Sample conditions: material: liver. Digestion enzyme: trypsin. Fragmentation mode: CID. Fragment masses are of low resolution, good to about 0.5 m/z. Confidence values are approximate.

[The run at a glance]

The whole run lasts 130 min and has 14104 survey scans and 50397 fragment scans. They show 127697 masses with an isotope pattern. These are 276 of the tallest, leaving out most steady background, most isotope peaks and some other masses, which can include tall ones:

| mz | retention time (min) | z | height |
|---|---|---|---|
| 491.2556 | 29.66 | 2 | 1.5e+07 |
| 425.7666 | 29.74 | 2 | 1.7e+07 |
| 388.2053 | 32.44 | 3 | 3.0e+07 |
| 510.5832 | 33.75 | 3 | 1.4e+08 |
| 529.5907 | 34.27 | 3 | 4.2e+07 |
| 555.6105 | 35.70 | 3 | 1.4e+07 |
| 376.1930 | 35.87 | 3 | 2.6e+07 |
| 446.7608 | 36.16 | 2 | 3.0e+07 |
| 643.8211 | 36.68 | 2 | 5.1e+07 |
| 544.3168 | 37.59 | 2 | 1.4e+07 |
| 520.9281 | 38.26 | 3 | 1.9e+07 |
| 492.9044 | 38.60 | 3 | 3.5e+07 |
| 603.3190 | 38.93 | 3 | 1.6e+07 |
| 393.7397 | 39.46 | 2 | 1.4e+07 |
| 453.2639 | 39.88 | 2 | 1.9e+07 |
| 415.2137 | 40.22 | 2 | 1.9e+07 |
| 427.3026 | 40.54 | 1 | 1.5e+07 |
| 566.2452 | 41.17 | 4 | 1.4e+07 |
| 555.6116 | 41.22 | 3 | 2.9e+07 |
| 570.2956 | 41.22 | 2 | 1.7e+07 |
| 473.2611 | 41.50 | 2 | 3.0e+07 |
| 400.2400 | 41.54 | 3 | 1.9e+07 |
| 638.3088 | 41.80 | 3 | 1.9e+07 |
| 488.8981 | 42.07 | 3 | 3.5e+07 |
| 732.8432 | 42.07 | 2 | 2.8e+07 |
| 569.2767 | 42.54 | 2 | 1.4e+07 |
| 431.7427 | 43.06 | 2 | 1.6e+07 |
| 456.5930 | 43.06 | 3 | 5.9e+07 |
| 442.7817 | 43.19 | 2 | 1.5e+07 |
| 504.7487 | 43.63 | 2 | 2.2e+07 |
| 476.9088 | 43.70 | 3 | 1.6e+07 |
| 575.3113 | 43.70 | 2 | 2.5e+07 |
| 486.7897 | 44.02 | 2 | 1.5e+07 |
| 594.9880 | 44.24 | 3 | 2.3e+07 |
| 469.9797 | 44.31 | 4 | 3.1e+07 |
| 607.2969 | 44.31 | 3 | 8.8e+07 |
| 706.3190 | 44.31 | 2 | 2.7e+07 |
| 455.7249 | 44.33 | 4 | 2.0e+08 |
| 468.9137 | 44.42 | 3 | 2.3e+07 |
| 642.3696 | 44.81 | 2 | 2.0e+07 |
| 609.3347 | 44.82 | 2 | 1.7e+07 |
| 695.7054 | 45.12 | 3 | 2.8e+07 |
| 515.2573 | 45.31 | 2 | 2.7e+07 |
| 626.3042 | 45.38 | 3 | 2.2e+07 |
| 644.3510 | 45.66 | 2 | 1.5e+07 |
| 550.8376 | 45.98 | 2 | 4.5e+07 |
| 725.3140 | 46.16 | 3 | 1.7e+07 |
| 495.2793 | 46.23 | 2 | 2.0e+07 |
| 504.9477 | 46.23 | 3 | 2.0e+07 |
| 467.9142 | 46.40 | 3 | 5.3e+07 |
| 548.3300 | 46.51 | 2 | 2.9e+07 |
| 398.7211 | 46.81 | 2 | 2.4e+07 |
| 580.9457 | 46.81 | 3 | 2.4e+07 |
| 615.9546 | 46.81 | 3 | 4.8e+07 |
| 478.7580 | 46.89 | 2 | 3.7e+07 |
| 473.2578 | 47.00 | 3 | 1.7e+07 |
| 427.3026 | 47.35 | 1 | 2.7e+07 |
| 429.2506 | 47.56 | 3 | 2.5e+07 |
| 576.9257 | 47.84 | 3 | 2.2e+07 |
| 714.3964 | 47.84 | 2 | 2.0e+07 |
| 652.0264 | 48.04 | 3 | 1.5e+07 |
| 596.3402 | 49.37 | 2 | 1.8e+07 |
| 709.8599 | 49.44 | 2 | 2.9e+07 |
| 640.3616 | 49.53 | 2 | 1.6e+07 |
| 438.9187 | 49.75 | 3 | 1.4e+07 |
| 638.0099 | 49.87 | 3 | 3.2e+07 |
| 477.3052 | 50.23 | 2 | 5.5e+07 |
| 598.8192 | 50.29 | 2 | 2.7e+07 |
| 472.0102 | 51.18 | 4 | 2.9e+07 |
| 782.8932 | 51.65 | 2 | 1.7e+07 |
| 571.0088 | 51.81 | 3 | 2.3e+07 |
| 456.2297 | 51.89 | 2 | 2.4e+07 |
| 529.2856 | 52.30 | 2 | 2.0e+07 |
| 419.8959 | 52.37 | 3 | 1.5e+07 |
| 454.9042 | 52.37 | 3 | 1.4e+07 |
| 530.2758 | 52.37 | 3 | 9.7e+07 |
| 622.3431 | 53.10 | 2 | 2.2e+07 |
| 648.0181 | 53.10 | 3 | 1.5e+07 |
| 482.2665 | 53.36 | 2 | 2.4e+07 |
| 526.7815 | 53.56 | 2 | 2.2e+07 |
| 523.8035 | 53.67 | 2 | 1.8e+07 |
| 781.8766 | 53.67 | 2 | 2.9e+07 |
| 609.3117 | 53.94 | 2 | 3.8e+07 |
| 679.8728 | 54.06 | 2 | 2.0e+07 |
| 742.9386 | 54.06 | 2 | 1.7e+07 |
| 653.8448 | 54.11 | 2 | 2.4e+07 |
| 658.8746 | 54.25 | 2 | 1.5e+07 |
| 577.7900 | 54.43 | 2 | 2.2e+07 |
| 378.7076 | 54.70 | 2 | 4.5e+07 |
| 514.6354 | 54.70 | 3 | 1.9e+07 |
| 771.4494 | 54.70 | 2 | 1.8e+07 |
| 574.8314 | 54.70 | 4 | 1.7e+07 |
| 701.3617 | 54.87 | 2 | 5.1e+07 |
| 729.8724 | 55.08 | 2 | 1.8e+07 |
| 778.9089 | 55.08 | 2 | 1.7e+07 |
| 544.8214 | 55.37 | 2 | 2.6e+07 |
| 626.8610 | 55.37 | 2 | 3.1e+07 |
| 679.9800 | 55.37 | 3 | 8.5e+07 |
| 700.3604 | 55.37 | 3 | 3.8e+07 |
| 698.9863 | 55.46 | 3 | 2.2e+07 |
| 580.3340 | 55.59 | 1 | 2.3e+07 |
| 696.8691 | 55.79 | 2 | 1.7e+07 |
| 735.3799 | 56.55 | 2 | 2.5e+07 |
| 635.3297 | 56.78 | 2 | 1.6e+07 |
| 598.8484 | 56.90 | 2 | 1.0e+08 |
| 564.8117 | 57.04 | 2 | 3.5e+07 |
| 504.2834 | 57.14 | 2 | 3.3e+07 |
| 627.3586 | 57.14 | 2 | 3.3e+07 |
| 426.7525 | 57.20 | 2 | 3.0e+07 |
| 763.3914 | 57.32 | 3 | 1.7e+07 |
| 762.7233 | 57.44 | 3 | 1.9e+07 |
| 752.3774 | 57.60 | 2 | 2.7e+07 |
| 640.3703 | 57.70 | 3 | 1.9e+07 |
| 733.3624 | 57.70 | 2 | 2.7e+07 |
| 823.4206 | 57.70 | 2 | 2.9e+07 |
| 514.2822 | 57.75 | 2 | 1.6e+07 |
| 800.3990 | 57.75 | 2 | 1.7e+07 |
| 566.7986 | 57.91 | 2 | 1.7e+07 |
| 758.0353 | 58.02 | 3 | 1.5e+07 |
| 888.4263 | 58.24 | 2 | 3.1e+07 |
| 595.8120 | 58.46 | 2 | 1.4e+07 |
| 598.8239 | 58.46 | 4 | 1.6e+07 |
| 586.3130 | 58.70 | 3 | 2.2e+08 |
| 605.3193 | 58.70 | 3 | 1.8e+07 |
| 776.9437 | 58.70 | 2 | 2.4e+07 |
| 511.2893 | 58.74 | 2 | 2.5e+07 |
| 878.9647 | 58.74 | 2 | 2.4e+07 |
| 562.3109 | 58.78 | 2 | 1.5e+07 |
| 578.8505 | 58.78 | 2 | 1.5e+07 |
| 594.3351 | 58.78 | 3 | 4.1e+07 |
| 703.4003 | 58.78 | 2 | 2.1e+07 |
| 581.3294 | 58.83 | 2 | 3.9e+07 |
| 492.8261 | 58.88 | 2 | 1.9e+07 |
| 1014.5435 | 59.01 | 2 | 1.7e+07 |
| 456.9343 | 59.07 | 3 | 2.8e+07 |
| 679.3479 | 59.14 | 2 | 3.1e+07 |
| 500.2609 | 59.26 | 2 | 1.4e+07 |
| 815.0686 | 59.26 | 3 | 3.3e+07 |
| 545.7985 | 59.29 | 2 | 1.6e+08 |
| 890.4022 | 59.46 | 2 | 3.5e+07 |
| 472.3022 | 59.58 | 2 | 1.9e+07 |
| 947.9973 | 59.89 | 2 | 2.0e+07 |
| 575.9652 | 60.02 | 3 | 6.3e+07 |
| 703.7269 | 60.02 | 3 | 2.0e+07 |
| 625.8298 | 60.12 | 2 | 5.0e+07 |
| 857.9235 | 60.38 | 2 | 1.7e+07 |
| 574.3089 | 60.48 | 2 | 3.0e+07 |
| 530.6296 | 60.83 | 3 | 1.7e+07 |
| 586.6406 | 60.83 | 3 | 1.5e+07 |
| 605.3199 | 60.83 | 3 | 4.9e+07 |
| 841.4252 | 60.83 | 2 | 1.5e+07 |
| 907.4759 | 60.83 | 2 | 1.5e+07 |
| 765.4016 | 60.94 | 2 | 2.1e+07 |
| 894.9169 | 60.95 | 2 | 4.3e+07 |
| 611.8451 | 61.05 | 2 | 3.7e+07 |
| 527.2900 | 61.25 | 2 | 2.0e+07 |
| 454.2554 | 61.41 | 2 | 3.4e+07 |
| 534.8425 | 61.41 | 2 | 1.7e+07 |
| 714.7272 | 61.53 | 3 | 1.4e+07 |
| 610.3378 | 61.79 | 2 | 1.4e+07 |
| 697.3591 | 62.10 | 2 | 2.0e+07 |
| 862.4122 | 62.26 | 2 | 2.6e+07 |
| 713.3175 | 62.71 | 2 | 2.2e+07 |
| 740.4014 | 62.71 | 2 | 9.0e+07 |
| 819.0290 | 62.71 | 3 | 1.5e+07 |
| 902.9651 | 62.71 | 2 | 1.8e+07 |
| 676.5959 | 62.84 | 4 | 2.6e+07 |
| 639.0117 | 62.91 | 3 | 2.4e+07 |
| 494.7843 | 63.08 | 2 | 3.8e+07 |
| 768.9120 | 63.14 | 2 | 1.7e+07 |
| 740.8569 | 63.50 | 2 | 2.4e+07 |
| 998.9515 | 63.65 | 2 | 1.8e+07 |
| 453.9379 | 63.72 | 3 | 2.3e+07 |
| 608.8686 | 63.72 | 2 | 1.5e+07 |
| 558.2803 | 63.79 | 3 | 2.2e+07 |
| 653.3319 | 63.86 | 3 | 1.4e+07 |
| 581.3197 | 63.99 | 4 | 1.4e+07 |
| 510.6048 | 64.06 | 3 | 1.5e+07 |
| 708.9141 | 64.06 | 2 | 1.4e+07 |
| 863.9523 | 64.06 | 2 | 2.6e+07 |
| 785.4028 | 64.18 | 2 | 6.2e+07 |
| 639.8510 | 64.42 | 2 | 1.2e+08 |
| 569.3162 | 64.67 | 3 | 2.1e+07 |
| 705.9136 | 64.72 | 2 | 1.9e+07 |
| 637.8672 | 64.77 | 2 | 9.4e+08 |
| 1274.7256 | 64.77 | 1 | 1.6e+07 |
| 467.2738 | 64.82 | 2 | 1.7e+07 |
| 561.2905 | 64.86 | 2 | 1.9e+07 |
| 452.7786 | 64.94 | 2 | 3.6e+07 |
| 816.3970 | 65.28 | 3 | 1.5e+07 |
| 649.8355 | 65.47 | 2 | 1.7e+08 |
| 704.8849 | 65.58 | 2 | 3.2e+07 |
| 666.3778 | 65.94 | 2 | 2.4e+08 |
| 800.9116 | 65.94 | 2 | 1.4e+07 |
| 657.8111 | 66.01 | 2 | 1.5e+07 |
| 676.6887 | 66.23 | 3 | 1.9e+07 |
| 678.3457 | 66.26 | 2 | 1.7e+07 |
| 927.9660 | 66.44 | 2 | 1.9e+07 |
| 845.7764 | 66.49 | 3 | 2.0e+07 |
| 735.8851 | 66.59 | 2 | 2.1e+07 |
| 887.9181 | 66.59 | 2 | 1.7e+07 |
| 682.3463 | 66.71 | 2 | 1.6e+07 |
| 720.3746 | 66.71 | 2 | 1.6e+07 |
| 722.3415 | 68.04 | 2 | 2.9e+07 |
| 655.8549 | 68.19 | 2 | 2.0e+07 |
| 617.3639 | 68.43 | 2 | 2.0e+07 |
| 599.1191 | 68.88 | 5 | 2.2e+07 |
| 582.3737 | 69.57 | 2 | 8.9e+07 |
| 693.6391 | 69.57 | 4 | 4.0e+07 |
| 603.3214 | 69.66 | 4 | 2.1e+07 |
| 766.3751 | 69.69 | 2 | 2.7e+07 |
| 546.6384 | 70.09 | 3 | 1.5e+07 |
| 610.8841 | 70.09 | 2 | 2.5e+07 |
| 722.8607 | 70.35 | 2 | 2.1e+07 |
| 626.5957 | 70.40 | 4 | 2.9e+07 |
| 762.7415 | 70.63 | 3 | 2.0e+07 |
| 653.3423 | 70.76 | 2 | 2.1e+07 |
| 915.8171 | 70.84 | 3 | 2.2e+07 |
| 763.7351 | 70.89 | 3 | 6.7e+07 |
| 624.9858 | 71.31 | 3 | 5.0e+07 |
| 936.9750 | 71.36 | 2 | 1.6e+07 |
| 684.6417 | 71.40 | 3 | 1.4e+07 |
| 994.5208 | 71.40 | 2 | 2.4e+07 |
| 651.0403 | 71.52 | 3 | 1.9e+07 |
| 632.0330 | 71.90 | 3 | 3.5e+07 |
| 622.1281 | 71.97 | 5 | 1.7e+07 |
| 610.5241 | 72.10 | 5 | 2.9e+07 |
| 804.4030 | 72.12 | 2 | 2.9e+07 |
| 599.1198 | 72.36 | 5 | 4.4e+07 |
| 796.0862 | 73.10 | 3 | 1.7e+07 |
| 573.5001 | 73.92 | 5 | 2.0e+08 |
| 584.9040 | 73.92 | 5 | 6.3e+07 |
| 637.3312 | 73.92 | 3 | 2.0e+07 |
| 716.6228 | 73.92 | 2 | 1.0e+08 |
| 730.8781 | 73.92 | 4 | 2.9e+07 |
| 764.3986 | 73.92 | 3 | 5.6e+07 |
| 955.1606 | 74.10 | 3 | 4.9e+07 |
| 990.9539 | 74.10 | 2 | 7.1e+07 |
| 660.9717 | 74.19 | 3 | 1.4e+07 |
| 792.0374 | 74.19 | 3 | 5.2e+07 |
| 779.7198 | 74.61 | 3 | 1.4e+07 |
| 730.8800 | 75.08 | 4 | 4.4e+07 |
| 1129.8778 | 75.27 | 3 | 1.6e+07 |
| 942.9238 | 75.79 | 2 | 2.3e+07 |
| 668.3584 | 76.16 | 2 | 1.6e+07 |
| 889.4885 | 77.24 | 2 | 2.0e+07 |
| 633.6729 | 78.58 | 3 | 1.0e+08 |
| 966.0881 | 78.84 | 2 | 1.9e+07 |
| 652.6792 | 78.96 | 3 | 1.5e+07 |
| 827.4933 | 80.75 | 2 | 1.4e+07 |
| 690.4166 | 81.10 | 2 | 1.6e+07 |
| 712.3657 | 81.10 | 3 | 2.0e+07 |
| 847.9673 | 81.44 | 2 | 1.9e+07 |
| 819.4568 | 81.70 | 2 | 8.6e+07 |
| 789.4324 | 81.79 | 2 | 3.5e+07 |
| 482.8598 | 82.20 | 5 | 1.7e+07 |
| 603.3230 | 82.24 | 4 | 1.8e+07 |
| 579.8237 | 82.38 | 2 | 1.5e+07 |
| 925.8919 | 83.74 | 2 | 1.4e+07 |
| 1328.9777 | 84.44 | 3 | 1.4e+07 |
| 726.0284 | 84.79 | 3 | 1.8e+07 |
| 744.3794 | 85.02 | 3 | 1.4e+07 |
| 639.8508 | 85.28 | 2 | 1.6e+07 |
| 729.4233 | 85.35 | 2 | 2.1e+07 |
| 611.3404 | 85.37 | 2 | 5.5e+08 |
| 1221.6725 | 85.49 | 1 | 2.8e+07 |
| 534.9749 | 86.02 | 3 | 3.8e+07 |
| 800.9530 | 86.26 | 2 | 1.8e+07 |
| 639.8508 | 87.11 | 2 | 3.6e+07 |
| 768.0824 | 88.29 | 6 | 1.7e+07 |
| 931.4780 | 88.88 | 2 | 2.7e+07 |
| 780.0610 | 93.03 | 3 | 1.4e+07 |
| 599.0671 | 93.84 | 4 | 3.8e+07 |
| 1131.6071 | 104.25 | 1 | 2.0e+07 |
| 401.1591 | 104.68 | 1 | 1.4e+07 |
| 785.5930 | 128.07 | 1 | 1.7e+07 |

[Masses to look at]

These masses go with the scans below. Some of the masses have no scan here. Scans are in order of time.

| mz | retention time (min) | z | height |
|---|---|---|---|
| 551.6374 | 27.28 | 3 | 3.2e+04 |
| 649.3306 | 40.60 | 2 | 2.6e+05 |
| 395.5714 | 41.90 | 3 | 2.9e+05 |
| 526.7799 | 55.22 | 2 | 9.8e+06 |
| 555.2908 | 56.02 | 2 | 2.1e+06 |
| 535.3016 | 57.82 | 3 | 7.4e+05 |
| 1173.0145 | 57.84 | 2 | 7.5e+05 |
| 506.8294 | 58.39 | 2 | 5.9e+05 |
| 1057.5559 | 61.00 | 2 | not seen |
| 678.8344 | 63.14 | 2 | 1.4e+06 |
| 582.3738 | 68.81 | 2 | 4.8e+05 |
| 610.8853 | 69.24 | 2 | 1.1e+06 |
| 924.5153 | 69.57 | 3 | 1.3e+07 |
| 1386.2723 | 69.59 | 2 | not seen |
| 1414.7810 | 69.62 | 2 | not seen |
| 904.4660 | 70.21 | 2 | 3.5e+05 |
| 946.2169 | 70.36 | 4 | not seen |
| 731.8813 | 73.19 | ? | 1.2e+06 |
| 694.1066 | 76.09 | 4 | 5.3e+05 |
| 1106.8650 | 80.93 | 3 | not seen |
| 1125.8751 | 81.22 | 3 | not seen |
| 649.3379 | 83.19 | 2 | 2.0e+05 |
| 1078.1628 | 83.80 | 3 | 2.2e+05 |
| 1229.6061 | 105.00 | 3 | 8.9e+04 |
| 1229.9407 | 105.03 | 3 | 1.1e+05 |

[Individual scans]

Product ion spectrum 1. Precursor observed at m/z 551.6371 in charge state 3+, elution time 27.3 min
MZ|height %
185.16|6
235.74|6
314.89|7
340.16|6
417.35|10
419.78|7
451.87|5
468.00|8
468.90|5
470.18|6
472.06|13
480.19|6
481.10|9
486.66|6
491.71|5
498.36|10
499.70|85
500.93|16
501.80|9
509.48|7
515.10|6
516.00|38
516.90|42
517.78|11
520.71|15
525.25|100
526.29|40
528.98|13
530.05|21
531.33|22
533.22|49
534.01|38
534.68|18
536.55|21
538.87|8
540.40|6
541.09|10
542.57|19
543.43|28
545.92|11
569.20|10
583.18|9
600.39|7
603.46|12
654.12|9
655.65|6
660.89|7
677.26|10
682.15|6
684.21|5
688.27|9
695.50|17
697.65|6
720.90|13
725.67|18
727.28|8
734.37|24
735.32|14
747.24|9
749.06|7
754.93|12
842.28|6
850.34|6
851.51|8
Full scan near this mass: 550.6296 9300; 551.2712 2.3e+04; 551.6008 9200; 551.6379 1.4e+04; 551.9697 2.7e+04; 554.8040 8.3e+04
Candidates:
1. GKD(cam)IKGVSEIVHEGK (confidence 0.25)
2. GKDIKGVSE(cam)IVHEGK (confidence 0.15)
3. GKDIK(cam)GVSEIVHEGK (confidence 0.15)
4. (cam)-GKDIKGVSEIVHEGK (confidence 0.05)
Peak assignments for the first candidate:
| m/z | ion |
|---|---|
| 340.16 | b3-18 |
| 470.18 | y4 |
| 499.70 | y9^2 |
| 545.92 | precursor-18^3 |
| 569.20 | y5 |
| 660.89 | b12^2 |
| 725.67 | b13^2 or y13-18^2 |
| 734.37 | y13^2 |

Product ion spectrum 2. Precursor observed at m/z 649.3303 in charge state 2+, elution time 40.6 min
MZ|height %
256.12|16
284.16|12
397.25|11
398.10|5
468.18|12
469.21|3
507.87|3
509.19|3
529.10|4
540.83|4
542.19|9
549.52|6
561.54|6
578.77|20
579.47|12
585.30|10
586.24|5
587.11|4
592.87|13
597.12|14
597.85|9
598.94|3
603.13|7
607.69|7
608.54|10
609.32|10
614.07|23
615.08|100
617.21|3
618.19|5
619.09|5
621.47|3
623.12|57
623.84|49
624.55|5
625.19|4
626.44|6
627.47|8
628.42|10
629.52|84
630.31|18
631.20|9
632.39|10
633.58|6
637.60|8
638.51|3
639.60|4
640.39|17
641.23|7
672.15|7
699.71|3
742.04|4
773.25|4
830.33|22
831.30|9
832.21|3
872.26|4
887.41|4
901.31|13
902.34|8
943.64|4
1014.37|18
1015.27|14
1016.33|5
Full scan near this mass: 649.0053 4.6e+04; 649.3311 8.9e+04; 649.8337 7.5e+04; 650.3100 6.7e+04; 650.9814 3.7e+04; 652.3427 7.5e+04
Candidates:
1. (cam)-LIIAGTSC(cam)YSR (confidence 0.60)
Peak assignments:
| m/z | ion |
|---|---|
| 256.12 | a2 |
| 284.16 | b2 |
| 397.25 | b3 |
| 468.18 | b4 |
| 469.21 | b4 13C |
| 585.30 | y4 |
| 626.44 | b6 |
| 640.39 | precursor-18^2 |
| 672.15 | y5 |
| 773.25 | y6 |
| 830.33 | y7 |
| 831.30 | y7 13C |
| 901.31 | y8 |
| 902.34 | y8 13C |
| 1014.37 | y9 |
| 1015.27 | y9 13C |

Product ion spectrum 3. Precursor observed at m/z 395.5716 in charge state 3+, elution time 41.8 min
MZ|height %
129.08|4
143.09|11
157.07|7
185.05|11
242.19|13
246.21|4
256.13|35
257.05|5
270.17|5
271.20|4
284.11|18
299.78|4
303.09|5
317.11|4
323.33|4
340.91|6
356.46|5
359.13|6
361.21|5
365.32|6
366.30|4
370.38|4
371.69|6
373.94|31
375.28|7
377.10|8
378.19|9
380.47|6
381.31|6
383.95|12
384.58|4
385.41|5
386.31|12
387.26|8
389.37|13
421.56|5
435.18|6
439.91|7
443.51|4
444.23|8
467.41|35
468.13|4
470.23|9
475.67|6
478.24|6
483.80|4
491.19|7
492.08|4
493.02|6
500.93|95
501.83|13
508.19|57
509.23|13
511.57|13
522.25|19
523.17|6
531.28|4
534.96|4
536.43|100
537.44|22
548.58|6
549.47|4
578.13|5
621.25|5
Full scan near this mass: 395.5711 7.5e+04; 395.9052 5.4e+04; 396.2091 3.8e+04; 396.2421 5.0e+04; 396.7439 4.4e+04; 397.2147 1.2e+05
Candidates:
1. LAKVVDEALAR (confidence 0.98)
Peak assignments:
| m/z | ion |
|---|---|
| 185.05 | b2 |
| 246.21 | y2 |
| 256.13 | b5^2 |
| 378.19 | b7^2 or y7-18^2 |
| 470.23 | b9^2 |
| 500.93 | y9^2 |
| 511.57 | b5 |
| 536.43 | y10^2 |

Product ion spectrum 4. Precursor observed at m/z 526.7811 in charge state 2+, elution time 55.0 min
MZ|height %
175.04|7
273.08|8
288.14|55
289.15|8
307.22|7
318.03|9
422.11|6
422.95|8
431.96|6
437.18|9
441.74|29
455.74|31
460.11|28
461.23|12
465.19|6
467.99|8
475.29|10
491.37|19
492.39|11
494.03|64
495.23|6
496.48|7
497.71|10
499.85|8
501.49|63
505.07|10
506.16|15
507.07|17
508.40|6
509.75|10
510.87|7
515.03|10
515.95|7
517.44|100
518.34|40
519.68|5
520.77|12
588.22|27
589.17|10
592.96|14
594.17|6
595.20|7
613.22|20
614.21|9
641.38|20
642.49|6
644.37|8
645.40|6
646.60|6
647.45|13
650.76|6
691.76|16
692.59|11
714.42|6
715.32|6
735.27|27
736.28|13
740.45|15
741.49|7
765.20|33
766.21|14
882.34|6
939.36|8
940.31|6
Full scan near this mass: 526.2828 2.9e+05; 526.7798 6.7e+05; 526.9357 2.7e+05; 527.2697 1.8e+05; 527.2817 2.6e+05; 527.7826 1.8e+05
Candidates:
1. IGFFQGDIR (confidence 0.99)
Peak assignments:
| m/z | ion |
|---|---|
| 175.04 | y1 |
| 288.14 | y2 |
| 318.03 | b3 |
| 437.18 | a4 |
| 441.74 | y7^2 |
| 460.11 | y4 |
| 465.19 | b4 |
| 517.44 | precursor-18^2 |
| 588.22 | y5 |
| 589.17 | y5 13C |
| 735.27 | y6 |
| 736.28 | y6 13C |
| 765.20 | b7 |
| 766.21 | b7 13C |
| 882.34 | y7 |
| 939.36 | y8 |
| 940.31 | y8 13C |

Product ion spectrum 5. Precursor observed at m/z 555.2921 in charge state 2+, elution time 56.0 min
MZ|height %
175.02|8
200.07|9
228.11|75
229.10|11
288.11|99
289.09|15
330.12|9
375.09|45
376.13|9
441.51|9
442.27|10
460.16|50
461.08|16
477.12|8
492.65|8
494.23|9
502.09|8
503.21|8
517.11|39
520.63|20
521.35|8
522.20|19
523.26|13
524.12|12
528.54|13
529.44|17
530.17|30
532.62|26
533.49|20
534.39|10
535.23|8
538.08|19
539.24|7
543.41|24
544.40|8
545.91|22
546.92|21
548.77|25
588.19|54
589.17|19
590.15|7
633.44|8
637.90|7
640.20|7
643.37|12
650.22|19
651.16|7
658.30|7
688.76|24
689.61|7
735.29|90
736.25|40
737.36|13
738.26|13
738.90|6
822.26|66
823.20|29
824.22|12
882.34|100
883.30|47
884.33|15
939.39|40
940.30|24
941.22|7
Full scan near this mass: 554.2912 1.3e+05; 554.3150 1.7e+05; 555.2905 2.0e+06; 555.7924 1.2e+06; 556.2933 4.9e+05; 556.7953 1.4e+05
Relative to scan 4, the neutral mass is about 57.02 Da heavier. Shared peaks include scan 4's y1, y2, y4, y5, y6, y7 and y8. Moved by the same mass: scan 4's b3 to 375.09, b4 to 522.20, b7 to 822.26.
Candidates:
1. (cam)-IGFFQGDIR (confidence 0.85)
Peak assignments:
| m/z | ion |
|---|---|
| 175.02 | y1 |
| 200.07 | a2 |
| 228.11 | b2 |
| 288.11 | y2 |
| 375.09 | b3 |
| 376.13 | b3 13C |
| 460.16 | y4 |
| 461.08 | y4 13C |
| 494.23 | a4 |
| 522.20 | b4 |
| 588.19 | y5 |
| 589.17 | y5 13C |
| 650.22 | b5 |
| 651.16 | b5 13C |
| 735.29 | y6 |
| 736.25 | y6 13C |
| 822.26 | b7 |
| 823.20 | b7 13C |
| 882.34 | y7 |
| 883.30 | y7 13C |
| 939.39 | y8 |
| 940.30 | y8 13C |

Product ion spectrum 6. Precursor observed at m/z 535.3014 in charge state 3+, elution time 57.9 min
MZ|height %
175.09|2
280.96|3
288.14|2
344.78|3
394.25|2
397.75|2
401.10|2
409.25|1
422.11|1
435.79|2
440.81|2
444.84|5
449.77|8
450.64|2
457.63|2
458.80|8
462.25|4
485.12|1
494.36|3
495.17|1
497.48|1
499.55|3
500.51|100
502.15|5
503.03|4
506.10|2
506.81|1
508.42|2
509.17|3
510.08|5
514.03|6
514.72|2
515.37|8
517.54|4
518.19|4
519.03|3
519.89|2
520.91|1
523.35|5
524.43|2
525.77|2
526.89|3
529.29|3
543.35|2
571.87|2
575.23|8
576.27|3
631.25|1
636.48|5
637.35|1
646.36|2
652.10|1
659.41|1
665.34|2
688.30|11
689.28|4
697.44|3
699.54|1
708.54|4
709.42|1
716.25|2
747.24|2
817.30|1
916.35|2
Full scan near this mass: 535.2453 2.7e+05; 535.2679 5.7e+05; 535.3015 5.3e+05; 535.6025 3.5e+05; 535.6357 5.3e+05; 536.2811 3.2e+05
Candidates:
1. TSERLETVILDVTK (confidence 0.99)
Peak assignments:
| m/z | ion |
|---|---|
| 288.14 | y5^2 |
| 444.84 | y8^2 |
| 458.80 | b8^2 |
| 462.25 | y4 |
| 500.51 | y9-18^2 |
| 509.17 | y9^2 |
| 515.37 | b9^2 |
| 575.23 | y5 |
| 576.27 | y5 13C |
| 688.30 | y6 |
| 689.28 | y6 13C |
| 708.54 | y12^2 |
| 916.35 | b8 |

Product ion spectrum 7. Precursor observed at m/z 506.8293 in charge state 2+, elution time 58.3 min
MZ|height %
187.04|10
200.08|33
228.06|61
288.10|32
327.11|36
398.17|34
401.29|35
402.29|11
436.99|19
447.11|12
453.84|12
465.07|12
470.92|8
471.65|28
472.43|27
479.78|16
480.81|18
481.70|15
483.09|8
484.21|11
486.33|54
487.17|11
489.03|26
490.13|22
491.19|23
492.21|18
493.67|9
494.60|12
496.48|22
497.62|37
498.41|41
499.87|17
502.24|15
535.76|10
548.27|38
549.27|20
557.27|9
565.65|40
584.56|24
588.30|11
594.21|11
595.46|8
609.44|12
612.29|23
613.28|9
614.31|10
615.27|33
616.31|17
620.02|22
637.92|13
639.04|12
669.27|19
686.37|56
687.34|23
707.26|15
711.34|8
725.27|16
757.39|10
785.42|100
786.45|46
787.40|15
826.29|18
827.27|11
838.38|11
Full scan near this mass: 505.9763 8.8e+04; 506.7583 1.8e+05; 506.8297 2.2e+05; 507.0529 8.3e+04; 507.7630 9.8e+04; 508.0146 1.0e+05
Candidates:
1. (cam)-VAVALTLLR (confidence 0.65)
Peak assignments:
| m/z | ion |
|---|---|
| 200.08 | a2 |
| 228.06 | b2 |
| 288.10 | y2 |
| 327.11 | b3 |
| 398.17 | b4 |
| 401.29 | y3 |
| 402.29 | y3 13C |
| 484.21 | y4-18 |
| 497.62 | precursor-18^2 |
| 502.24 | y4 |
| 612.29 | b6 |
| 613.28 | b6 13C |
| 615.27 | y5 |
| 616.31 | y5 13C |
| 686.37 | y6 |
| 687.34 | y6 13C |
| 785.42 | y7 |
| 786.45 | y7 13C |
| 838.38 | b8 |

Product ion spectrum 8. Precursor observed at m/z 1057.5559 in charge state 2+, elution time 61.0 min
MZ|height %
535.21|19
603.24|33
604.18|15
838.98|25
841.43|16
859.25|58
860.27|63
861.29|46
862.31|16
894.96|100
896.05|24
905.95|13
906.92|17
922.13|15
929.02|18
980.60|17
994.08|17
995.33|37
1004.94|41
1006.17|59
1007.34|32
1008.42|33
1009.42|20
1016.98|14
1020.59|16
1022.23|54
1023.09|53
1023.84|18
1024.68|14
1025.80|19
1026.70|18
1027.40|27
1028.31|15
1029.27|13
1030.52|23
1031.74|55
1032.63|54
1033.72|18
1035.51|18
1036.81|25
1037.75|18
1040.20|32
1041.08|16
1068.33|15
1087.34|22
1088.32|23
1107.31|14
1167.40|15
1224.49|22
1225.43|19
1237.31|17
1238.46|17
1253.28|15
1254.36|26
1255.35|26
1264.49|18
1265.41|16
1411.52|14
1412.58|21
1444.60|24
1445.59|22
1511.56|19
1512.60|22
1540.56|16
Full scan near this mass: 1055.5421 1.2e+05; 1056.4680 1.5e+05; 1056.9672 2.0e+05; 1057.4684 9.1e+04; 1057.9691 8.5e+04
Candidates:
1. KEVLSLGYHGNVVDLWER (confidence 0.90)
Peak assignments:
| m/z | ion |
|---|---|
| 603.24 | y4 |
| 604.18 | y4 13C |
| 929.02 | y16^2 |
| 1027.40 | b9 |
| 1028.31 | b9 13C |
| 1030.52 | y8 |
| 1087.34 | y9 |
| 1224.49 | y10 |
| 1225.43 | y10 13C |
| 1444.60 | y12 |
| 1445.59 | y12 13C |
| 1511.56 | b14 |

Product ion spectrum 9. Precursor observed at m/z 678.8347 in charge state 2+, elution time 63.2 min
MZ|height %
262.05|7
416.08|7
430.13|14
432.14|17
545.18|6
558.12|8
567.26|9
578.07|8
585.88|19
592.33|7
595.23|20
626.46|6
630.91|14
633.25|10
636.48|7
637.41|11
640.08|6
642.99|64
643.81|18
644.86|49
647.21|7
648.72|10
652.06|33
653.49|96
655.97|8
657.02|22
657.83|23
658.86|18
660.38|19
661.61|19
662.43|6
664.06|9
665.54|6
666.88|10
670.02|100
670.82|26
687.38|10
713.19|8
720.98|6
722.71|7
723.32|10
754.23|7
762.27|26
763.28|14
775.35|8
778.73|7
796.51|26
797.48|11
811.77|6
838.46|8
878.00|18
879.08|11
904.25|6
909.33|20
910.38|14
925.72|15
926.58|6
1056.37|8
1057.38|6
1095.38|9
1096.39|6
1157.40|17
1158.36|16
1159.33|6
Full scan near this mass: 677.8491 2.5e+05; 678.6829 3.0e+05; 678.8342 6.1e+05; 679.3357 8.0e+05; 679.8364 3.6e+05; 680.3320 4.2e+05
Candidates:
1. (cam)-AATFFGC(cam)IGIDK (confidence 0.70)
Peak assignments:
| m/z | ion |
|---|---|
| 262.05 | y2 |
| 430.13 | b4-18 |
| 432.14 | y4 |
| 545.18 | y5 |
| 567.26 | a5 |
| 595.23 | b5 |
| 652.06 | b6 |
| 670.02 | precursor-18^2 |
| 762.27 | y7 |
| 763.28 | y7 13C |
| 909.33 | y8 |
| 910.38 | y8 13C |
| 1056.37 | y9 |
| 1057.38 | y9 13C |
| 1095.38 | b10 |
| 1096.39 | b10 13C |
| 1157.40 | y10 |

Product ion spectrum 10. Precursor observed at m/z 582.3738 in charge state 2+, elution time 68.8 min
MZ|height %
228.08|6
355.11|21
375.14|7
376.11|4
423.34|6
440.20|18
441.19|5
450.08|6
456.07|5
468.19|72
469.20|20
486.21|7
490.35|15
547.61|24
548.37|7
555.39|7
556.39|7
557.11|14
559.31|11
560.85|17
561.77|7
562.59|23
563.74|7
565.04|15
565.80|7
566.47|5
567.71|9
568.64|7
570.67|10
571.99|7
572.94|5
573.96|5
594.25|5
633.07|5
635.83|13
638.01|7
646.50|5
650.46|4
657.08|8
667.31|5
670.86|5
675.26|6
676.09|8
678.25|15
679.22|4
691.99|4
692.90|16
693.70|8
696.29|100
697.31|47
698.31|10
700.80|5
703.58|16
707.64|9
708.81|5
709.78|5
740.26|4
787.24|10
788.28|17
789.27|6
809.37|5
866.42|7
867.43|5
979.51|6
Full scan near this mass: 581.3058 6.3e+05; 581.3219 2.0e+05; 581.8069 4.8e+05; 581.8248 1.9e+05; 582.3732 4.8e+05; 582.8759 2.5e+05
Candidates:
1. IALGIPLPEIK (confidence 0.99)
Peak assignments:
| m/z | ion |
|---|---|
| 355.11 | b4 |
| 440.20 | a5 |
| 468.19 | b5 |
| 469.20 | b5 13C |
| 486.21 | y4 |
| 490.35 | y9^2 |
| 678.25 | b7 |
| 696.29 | y6 |
| 697.31 | y6 13C |
| 809.37 | y7 |
| 866.42 | y8 |
| 867.43 | y8 13C |
| 979.51 | y9 |

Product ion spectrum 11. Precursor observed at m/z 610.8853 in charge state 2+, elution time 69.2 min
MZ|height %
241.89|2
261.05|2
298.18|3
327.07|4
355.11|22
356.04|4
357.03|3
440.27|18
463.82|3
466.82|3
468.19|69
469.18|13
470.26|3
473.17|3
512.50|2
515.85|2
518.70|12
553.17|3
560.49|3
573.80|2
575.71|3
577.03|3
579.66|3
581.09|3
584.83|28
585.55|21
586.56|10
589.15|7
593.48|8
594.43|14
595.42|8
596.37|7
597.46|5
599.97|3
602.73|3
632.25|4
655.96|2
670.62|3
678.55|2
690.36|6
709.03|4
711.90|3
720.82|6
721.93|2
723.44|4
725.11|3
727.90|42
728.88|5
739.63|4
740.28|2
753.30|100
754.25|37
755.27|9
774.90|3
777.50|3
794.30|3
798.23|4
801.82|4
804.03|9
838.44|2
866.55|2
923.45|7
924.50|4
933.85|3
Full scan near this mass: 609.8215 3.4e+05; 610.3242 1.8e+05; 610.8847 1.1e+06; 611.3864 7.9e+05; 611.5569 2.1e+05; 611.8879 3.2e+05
Candidates:
1. IALGIPLPE(cam)IK (confidence 0.30)
Peak assignments:
| m/z | ion |
|---|---|
| 298.18 | b3 |
| 327.07 | a4 |
| 355.11 | b4 |
| 356.04 | b4 13C |
| 440.27 | a5 |
| 468.19 | b5 |
| 469.18 | b5 13C |
| 518.70 | y9^2 |
| 753.30 | y6 |
| 754.25 | y6 13C |
| 866.55 | y7 |
| 923.45 | y8 |
| 924.50 | y8 13C |

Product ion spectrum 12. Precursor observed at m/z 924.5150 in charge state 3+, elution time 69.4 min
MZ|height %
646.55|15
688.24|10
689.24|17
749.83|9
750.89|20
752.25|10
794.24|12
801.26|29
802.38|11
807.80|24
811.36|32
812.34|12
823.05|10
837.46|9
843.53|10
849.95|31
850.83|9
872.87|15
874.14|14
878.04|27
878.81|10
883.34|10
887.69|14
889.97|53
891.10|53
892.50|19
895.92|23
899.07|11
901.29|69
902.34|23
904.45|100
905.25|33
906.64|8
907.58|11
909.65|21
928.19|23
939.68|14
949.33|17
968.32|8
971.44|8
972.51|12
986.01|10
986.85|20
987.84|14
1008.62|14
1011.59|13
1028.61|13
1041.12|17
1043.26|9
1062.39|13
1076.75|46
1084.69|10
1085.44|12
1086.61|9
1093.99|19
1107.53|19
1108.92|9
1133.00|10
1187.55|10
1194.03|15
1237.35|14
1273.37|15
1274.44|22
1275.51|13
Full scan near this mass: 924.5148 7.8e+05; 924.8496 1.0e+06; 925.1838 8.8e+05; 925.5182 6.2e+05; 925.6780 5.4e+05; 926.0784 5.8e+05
Candidates:
1. ILESDRKEPLFGISTGNIITGLAAGAK (confidence 0.45)
2. ILESDRKEPLFGISTGNLITGLAAGAK (confidence 0.45)
Peak assignments for the first candidate:
| m/z | ion |
|---|---|
| 688.24 | y8 |
| 749.83 | b13^2 |
| 901.29 | y19^2 |
| 971.44 | b8 |
| 986.01 | b18^2 |
| 1028.61 | y11 |
| 1085.44 | y12 |
| 1086.61 | y12 13C |
| 1273.37 | y25^2 |

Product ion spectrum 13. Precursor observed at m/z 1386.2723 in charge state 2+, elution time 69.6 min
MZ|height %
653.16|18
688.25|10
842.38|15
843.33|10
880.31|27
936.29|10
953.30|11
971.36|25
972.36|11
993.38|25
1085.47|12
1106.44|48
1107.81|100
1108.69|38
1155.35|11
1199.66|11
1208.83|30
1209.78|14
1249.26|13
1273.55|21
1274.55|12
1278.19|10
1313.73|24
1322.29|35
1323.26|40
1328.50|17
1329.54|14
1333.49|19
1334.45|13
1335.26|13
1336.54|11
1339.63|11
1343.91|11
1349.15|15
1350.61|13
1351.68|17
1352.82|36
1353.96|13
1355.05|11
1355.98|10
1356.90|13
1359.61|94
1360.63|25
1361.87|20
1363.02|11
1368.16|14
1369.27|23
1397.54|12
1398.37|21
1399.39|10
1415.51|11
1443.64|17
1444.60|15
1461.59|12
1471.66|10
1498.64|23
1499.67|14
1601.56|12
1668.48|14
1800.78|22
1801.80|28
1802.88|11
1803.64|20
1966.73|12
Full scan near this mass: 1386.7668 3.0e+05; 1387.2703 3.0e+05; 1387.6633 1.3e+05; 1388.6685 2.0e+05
Candidates:
1. ILESDRKEPLFGISTGNIITGLAAGAK (confidence 0.45)
2. ILESDRKEPLFGISTGNLITGLAAGAK (confidence 0.45)
Peak assignments for the first candidate:
| m/z | ion |
|---|---|
| 688.25 | y8 |
| 842.38 | b7 |
| 953.30 | b8-18 |
| 971.36 | b8 |
| 972.36 | b8 13C |
| 1085.47 | y12 |
| 1107.81 | y22^2 |
| 1273.55 | y14 |
| 1274.55 | y14 13C |
| 1328.50 | b11 |
| 1329.54 | b11 13C |
| 1443.64 | y16 |
| 1444.60 | y16 13C |
| 1498.64 | b13 |
| 1499.67 | b13 13C |
| 1800.78 | y19 |
| 1801.80 | y19 13C |

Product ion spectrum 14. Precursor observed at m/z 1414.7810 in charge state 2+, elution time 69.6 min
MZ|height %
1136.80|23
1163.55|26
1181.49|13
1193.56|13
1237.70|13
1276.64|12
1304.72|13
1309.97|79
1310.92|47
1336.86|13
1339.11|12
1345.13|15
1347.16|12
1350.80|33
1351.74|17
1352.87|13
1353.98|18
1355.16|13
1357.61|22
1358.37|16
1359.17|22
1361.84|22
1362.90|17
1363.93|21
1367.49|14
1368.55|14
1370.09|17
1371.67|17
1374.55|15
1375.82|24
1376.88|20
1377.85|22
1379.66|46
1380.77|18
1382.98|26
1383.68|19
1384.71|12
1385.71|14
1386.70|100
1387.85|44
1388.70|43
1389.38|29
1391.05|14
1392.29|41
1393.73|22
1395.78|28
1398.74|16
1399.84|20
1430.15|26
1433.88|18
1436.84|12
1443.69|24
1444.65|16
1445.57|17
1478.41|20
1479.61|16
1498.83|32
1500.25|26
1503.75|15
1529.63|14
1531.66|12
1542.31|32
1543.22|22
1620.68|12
Candidates: none found

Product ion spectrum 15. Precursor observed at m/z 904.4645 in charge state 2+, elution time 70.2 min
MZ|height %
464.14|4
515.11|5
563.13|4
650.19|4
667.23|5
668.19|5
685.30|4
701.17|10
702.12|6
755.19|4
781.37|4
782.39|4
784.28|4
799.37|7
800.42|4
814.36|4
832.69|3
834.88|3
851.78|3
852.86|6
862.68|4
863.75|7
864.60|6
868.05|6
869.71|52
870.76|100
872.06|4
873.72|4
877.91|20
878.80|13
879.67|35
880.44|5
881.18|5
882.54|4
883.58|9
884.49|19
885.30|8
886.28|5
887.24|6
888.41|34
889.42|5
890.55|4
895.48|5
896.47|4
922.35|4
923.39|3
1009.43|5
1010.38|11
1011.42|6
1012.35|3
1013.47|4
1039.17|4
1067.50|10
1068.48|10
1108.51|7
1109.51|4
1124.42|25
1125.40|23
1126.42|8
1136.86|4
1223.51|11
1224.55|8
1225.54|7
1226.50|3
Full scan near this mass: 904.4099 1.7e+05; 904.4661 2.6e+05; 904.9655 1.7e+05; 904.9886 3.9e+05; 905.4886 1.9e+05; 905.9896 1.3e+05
Candidates:
1. (cam)-IGIELTDSPYVVASMR (confidence 0.35)
Peak assignments:
| m/z | ion |
|---|---|
| 464.14 | y4 |
| 781.37 | b7-18 |
| 799.37 | b7 |
| 800.42 | b7 13C |
| 922.35 | y8 |
| 1009.43 | y9 |
| 1124.42 | y10 |
| 1125.40 | y10 13C |

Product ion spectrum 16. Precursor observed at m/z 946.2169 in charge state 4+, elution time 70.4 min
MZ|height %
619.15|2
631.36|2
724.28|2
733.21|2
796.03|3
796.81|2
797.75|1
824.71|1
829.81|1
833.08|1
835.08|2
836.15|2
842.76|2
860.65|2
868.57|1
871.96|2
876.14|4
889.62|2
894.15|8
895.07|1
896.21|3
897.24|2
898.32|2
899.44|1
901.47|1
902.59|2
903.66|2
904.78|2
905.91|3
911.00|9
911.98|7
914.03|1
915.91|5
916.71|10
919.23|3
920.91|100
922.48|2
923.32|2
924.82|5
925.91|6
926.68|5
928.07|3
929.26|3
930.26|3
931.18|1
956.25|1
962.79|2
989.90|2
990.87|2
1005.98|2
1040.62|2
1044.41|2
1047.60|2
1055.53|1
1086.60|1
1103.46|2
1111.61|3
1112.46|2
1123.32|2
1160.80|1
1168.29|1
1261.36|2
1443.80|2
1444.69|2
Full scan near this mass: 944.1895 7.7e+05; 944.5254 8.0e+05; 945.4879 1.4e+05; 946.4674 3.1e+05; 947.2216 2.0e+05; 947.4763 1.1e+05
Candidates:
1. STLLIHHPQYAWLQDLGLREDNEGVYNGSWGGR (confidence 0.99)
Peak assignments:
| m/z | ion |
|---|---|
| 631.36 | b11^2 |
| 911.00 | b23^3 |
| 919.23 | y24^3 |
| 1111.61 | y20^2 |
| 1261.36 | y22^2 |

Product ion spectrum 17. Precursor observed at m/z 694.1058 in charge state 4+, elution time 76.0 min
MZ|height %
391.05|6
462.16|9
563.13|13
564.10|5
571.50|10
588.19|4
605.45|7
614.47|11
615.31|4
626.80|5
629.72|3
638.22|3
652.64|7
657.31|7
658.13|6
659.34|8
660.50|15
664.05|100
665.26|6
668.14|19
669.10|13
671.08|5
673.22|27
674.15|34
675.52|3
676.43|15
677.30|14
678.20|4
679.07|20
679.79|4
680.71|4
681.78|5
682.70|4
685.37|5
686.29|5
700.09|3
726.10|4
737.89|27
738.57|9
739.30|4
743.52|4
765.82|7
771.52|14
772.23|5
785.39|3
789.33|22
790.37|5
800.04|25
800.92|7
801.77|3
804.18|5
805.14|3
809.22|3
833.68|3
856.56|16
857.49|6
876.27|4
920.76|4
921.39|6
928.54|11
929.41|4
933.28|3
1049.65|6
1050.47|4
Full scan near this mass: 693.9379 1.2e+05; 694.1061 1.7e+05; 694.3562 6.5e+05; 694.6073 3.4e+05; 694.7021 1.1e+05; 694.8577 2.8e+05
Candidates: unknown

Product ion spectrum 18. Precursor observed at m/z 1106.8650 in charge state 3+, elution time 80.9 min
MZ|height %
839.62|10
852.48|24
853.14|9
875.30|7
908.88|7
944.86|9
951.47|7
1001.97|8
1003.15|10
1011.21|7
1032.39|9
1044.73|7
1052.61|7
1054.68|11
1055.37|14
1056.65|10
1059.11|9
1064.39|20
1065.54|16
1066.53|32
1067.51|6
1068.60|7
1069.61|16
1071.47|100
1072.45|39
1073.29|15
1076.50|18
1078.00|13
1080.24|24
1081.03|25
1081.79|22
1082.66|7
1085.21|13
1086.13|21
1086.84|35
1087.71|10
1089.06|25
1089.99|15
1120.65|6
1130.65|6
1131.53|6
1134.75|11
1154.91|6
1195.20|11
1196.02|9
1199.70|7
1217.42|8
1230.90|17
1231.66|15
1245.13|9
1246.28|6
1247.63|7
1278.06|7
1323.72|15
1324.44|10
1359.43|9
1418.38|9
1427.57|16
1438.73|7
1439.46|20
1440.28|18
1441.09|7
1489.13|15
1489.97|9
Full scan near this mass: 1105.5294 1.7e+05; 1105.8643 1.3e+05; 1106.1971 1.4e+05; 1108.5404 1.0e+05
Candidates:
1. GATLVC(cam)AWAEEGADALGPDGQLLHSDAFPPPR (confidence 0.90)
Peak assignments:
| m/z | ion |
|---|---|
| 852.48 | y16^2 |
| 908.88 | y17^2 |
| 944.86 | y18^2 |
| 1001.97 | y19^2 |
| 1064.39 | y30^3 |
| 1066.53 | y21^2 |
| 1130.65 | y22^2 |
| 1195.20 | y23^2 |
| 1230.90 | y24^2 |
| 1323.72 | y25^2 |
| 1359.43 | y26^2 |
| 1439.46 | y27^2 |

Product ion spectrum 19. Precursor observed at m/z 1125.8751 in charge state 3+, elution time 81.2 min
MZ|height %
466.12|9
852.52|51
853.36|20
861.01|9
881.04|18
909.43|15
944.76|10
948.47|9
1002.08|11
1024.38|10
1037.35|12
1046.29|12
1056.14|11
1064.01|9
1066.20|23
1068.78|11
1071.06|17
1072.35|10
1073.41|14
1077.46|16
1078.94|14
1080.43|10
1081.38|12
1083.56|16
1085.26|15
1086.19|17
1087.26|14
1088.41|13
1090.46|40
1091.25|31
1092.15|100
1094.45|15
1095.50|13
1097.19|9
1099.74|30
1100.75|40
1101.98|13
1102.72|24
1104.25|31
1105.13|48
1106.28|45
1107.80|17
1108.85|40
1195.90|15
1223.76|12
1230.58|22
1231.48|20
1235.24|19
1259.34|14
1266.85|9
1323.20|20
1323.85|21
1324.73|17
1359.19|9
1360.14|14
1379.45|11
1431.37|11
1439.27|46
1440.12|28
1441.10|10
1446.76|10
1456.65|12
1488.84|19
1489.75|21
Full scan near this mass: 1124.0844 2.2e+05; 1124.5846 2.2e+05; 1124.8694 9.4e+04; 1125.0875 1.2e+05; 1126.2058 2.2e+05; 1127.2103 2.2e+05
Candidates: no peptide assigned

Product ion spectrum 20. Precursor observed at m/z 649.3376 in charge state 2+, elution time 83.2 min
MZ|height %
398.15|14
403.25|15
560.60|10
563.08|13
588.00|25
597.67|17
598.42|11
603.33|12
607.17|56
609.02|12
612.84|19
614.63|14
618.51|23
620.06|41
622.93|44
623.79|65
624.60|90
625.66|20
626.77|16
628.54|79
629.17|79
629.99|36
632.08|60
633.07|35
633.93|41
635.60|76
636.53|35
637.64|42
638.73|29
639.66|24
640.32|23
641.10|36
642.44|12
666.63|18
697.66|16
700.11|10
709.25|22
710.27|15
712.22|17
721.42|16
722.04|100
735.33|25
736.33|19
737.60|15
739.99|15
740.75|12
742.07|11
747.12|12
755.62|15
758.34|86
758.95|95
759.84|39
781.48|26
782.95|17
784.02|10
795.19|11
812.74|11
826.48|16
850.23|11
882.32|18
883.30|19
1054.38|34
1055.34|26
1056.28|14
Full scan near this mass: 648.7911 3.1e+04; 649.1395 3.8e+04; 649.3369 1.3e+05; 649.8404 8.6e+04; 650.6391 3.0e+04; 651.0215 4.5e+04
Candidates: none found

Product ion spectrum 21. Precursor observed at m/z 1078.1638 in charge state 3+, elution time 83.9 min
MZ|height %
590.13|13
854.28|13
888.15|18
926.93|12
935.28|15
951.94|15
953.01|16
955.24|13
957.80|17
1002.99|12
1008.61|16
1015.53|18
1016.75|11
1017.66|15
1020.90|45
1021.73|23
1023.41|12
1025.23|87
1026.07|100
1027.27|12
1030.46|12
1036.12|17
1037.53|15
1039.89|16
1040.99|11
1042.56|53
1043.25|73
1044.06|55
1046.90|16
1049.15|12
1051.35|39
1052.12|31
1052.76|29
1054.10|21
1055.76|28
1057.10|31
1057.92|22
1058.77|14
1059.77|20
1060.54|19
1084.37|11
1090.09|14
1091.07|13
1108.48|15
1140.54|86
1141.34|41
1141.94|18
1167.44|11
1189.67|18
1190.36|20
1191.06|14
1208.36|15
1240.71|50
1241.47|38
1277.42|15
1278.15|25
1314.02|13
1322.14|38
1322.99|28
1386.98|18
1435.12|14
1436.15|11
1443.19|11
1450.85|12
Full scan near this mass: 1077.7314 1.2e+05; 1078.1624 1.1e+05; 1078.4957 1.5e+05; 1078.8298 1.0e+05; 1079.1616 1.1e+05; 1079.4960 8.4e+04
Candidates:
1. TAC(cam)QEYTVTEFQPLYYVAESFN(deam)DAKEK (confidence 0.70)
Peak assignments:
| m/z | ion |
|---|---|
| 590.13 | b5 or y5 |
| 854.28 | b7 |
| 888.15 | y15^2 |
| 951.94 | y16^2 |
| 1020.90 | y25^3 |
| 1025.23 | y17^2 |
| 1090.09 | y18^2 |
| 1140.54 | y19^2 |
| 1190.36 | y20^2 |
| 1191.06 | b20^2 |
| 1240.71 | y21^2 |
| 1322.14 | y22^2 or b22^2 |
| 1386.98 | y23^2 |
| 1450.85 | y24^2 |

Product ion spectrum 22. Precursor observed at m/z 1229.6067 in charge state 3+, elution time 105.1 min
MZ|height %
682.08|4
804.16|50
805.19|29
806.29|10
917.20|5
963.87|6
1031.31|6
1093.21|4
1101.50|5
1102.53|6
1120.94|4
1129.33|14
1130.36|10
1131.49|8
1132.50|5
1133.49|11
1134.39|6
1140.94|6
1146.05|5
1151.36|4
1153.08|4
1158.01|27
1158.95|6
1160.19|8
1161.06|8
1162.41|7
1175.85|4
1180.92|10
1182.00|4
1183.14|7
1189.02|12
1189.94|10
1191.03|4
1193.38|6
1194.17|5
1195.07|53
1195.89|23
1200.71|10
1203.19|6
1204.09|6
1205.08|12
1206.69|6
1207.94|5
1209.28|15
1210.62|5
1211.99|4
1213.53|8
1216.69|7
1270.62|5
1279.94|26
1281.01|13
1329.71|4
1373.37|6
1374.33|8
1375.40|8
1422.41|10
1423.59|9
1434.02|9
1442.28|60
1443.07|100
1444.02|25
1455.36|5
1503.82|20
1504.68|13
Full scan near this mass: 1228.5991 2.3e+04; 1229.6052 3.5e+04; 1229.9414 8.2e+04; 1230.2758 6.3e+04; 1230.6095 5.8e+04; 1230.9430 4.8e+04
Candidates:
1. WTAC(cam)YPPGPVPFPGLGNLLQVDFENIPYSFYK (confidence 0.90)
Peak assignments:
| m/z | ion |
|---|---|
| 682.08 | b5 |
| 804.16 | y6 |
| 805.19 | y6 13C |
| 917.20 | y7 |
| 1031.31 | y8 |
| 1129.33 | b10 |
| 1130.36 | b10 13C |
| 1133.49 | b21^2 |
| 1158.01 | y20^2 |
| 1160.19 | y9 |
| 1161.06 | y9 13C |
| 1279.94 | y22^2 |
| 1373.37 | b12 |
| 1422.41 | y11 |
| 1423.59 | y11 13C |
| 1442.28 | b26^2 |

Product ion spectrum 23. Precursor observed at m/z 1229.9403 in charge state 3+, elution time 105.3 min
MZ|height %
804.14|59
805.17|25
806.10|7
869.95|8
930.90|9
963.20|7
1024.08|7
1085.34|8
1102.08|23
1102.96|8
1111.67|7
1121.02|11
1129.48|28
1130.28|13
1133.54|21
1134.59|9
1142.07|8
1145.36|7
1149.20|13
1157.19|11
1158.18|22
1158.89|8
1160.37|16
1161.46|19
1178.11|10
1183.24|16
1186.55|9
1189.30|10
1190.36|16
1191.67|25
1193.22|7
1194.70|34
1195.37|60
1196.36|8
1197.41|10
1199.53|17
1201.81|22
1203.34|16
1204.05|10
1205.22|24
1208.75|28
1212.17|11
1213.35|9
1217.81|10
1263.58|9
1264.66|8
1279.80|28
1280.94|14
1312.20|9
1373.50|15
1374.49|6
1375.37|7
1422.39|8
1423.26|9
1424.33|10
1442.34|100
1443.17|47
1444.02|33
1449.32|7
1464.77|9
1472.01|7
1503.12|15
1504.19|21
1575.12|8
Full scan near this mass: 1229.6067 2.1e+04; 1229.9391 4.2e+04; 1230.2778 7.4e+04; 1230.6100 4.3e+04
Candidates:
1. WTAC(cam)YPPGPVPFPGLGNLLQVDFENIPYSFYK picked at isotope +1 (confidence 0.60)
Peak assignments:
| m/z | ion |
|---|---|
| 804.14 | y6 |
| 805.17 | y6 13C |
| 1024.08 | y17^2 |
| 1129.48 | b10 |
| 1160.37 | y9 |
| 1279.80 | y22^2 |
| 1373.50 | b12 |
| 1374.49 | b12 13C |
| 1422.39 | y11 |
| 1442.34 | b26^2 |
| 1503.12 | y27^2 |

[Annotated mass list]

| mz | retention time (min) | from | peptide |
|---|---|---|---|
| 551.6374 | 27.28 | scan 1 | GKD(cam)IKGVSEIVHEGK (only a guess) |
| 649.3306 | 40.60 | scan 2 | (cam)-LIIAGTSC(cam)YSR (uncertain) |
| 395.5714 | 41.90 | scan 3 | LAKVVDEALAR |
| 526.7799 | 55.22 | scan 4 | IGFFQGDIR |
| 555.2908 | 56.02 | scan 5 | (cam)-IGFFQGDIR |
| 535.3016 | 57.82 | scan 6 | TSERLETVILDVTK |
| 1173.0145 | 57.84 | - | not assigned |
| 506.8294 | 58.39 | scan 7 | (cam)-VAVALTLLR (uncertain) |
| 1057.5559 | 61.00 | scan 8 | KEVLSLGYHGNVVDLWER |
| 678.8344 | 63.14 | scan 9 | (cam)-AATFFGC(cam)IGIDK (uncertain) |
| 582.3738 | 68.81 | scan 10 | IALGIPLPEIK |
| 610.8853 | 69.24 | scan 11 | IALGIPLPE(cam)IK (only a guess) |
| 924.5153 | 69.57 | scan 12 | ILESDRKEPLFGISTGNIITGLAAGAK (I or L uncertain) |
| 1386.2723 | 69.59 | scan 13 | ILESDRKEPLFGISTGNIITGLAAGAK (I or L uncertain) |
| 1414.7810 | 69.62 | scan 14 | not assigned |
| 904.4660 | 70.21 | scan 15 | (cam)-IGIELTDSPYVVASMR (only a guess) |
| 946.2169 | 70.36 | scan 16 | STLLIHHPQYAWLQDLGLREDNEGVYNGSWGGR |
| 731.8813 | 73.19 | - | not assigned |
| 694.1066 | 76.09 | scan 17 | not assigned |
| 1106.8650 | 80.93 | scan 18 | GATLVC(cam)AWAEEGADALGPDGQLLHSDAFPPPR |
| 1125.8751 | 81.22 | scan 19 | not assigned |
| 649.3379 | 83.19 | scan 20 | not assigned |
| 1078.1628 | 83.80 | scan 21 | TAC(cam)QEYTVTEFQPLYYVAESFN(deam)DAKEK (uncertain) |
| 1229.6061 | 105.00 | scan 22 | WTAC(cam)YPPGPVPFPGLGNLLQVDFENIPYSFYK |
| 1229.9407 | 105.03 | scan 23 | WTAC(cam)YPPGPVPFPGLGNLLQVDFENIPYSFYK picked at isotope +1 (uncertain) |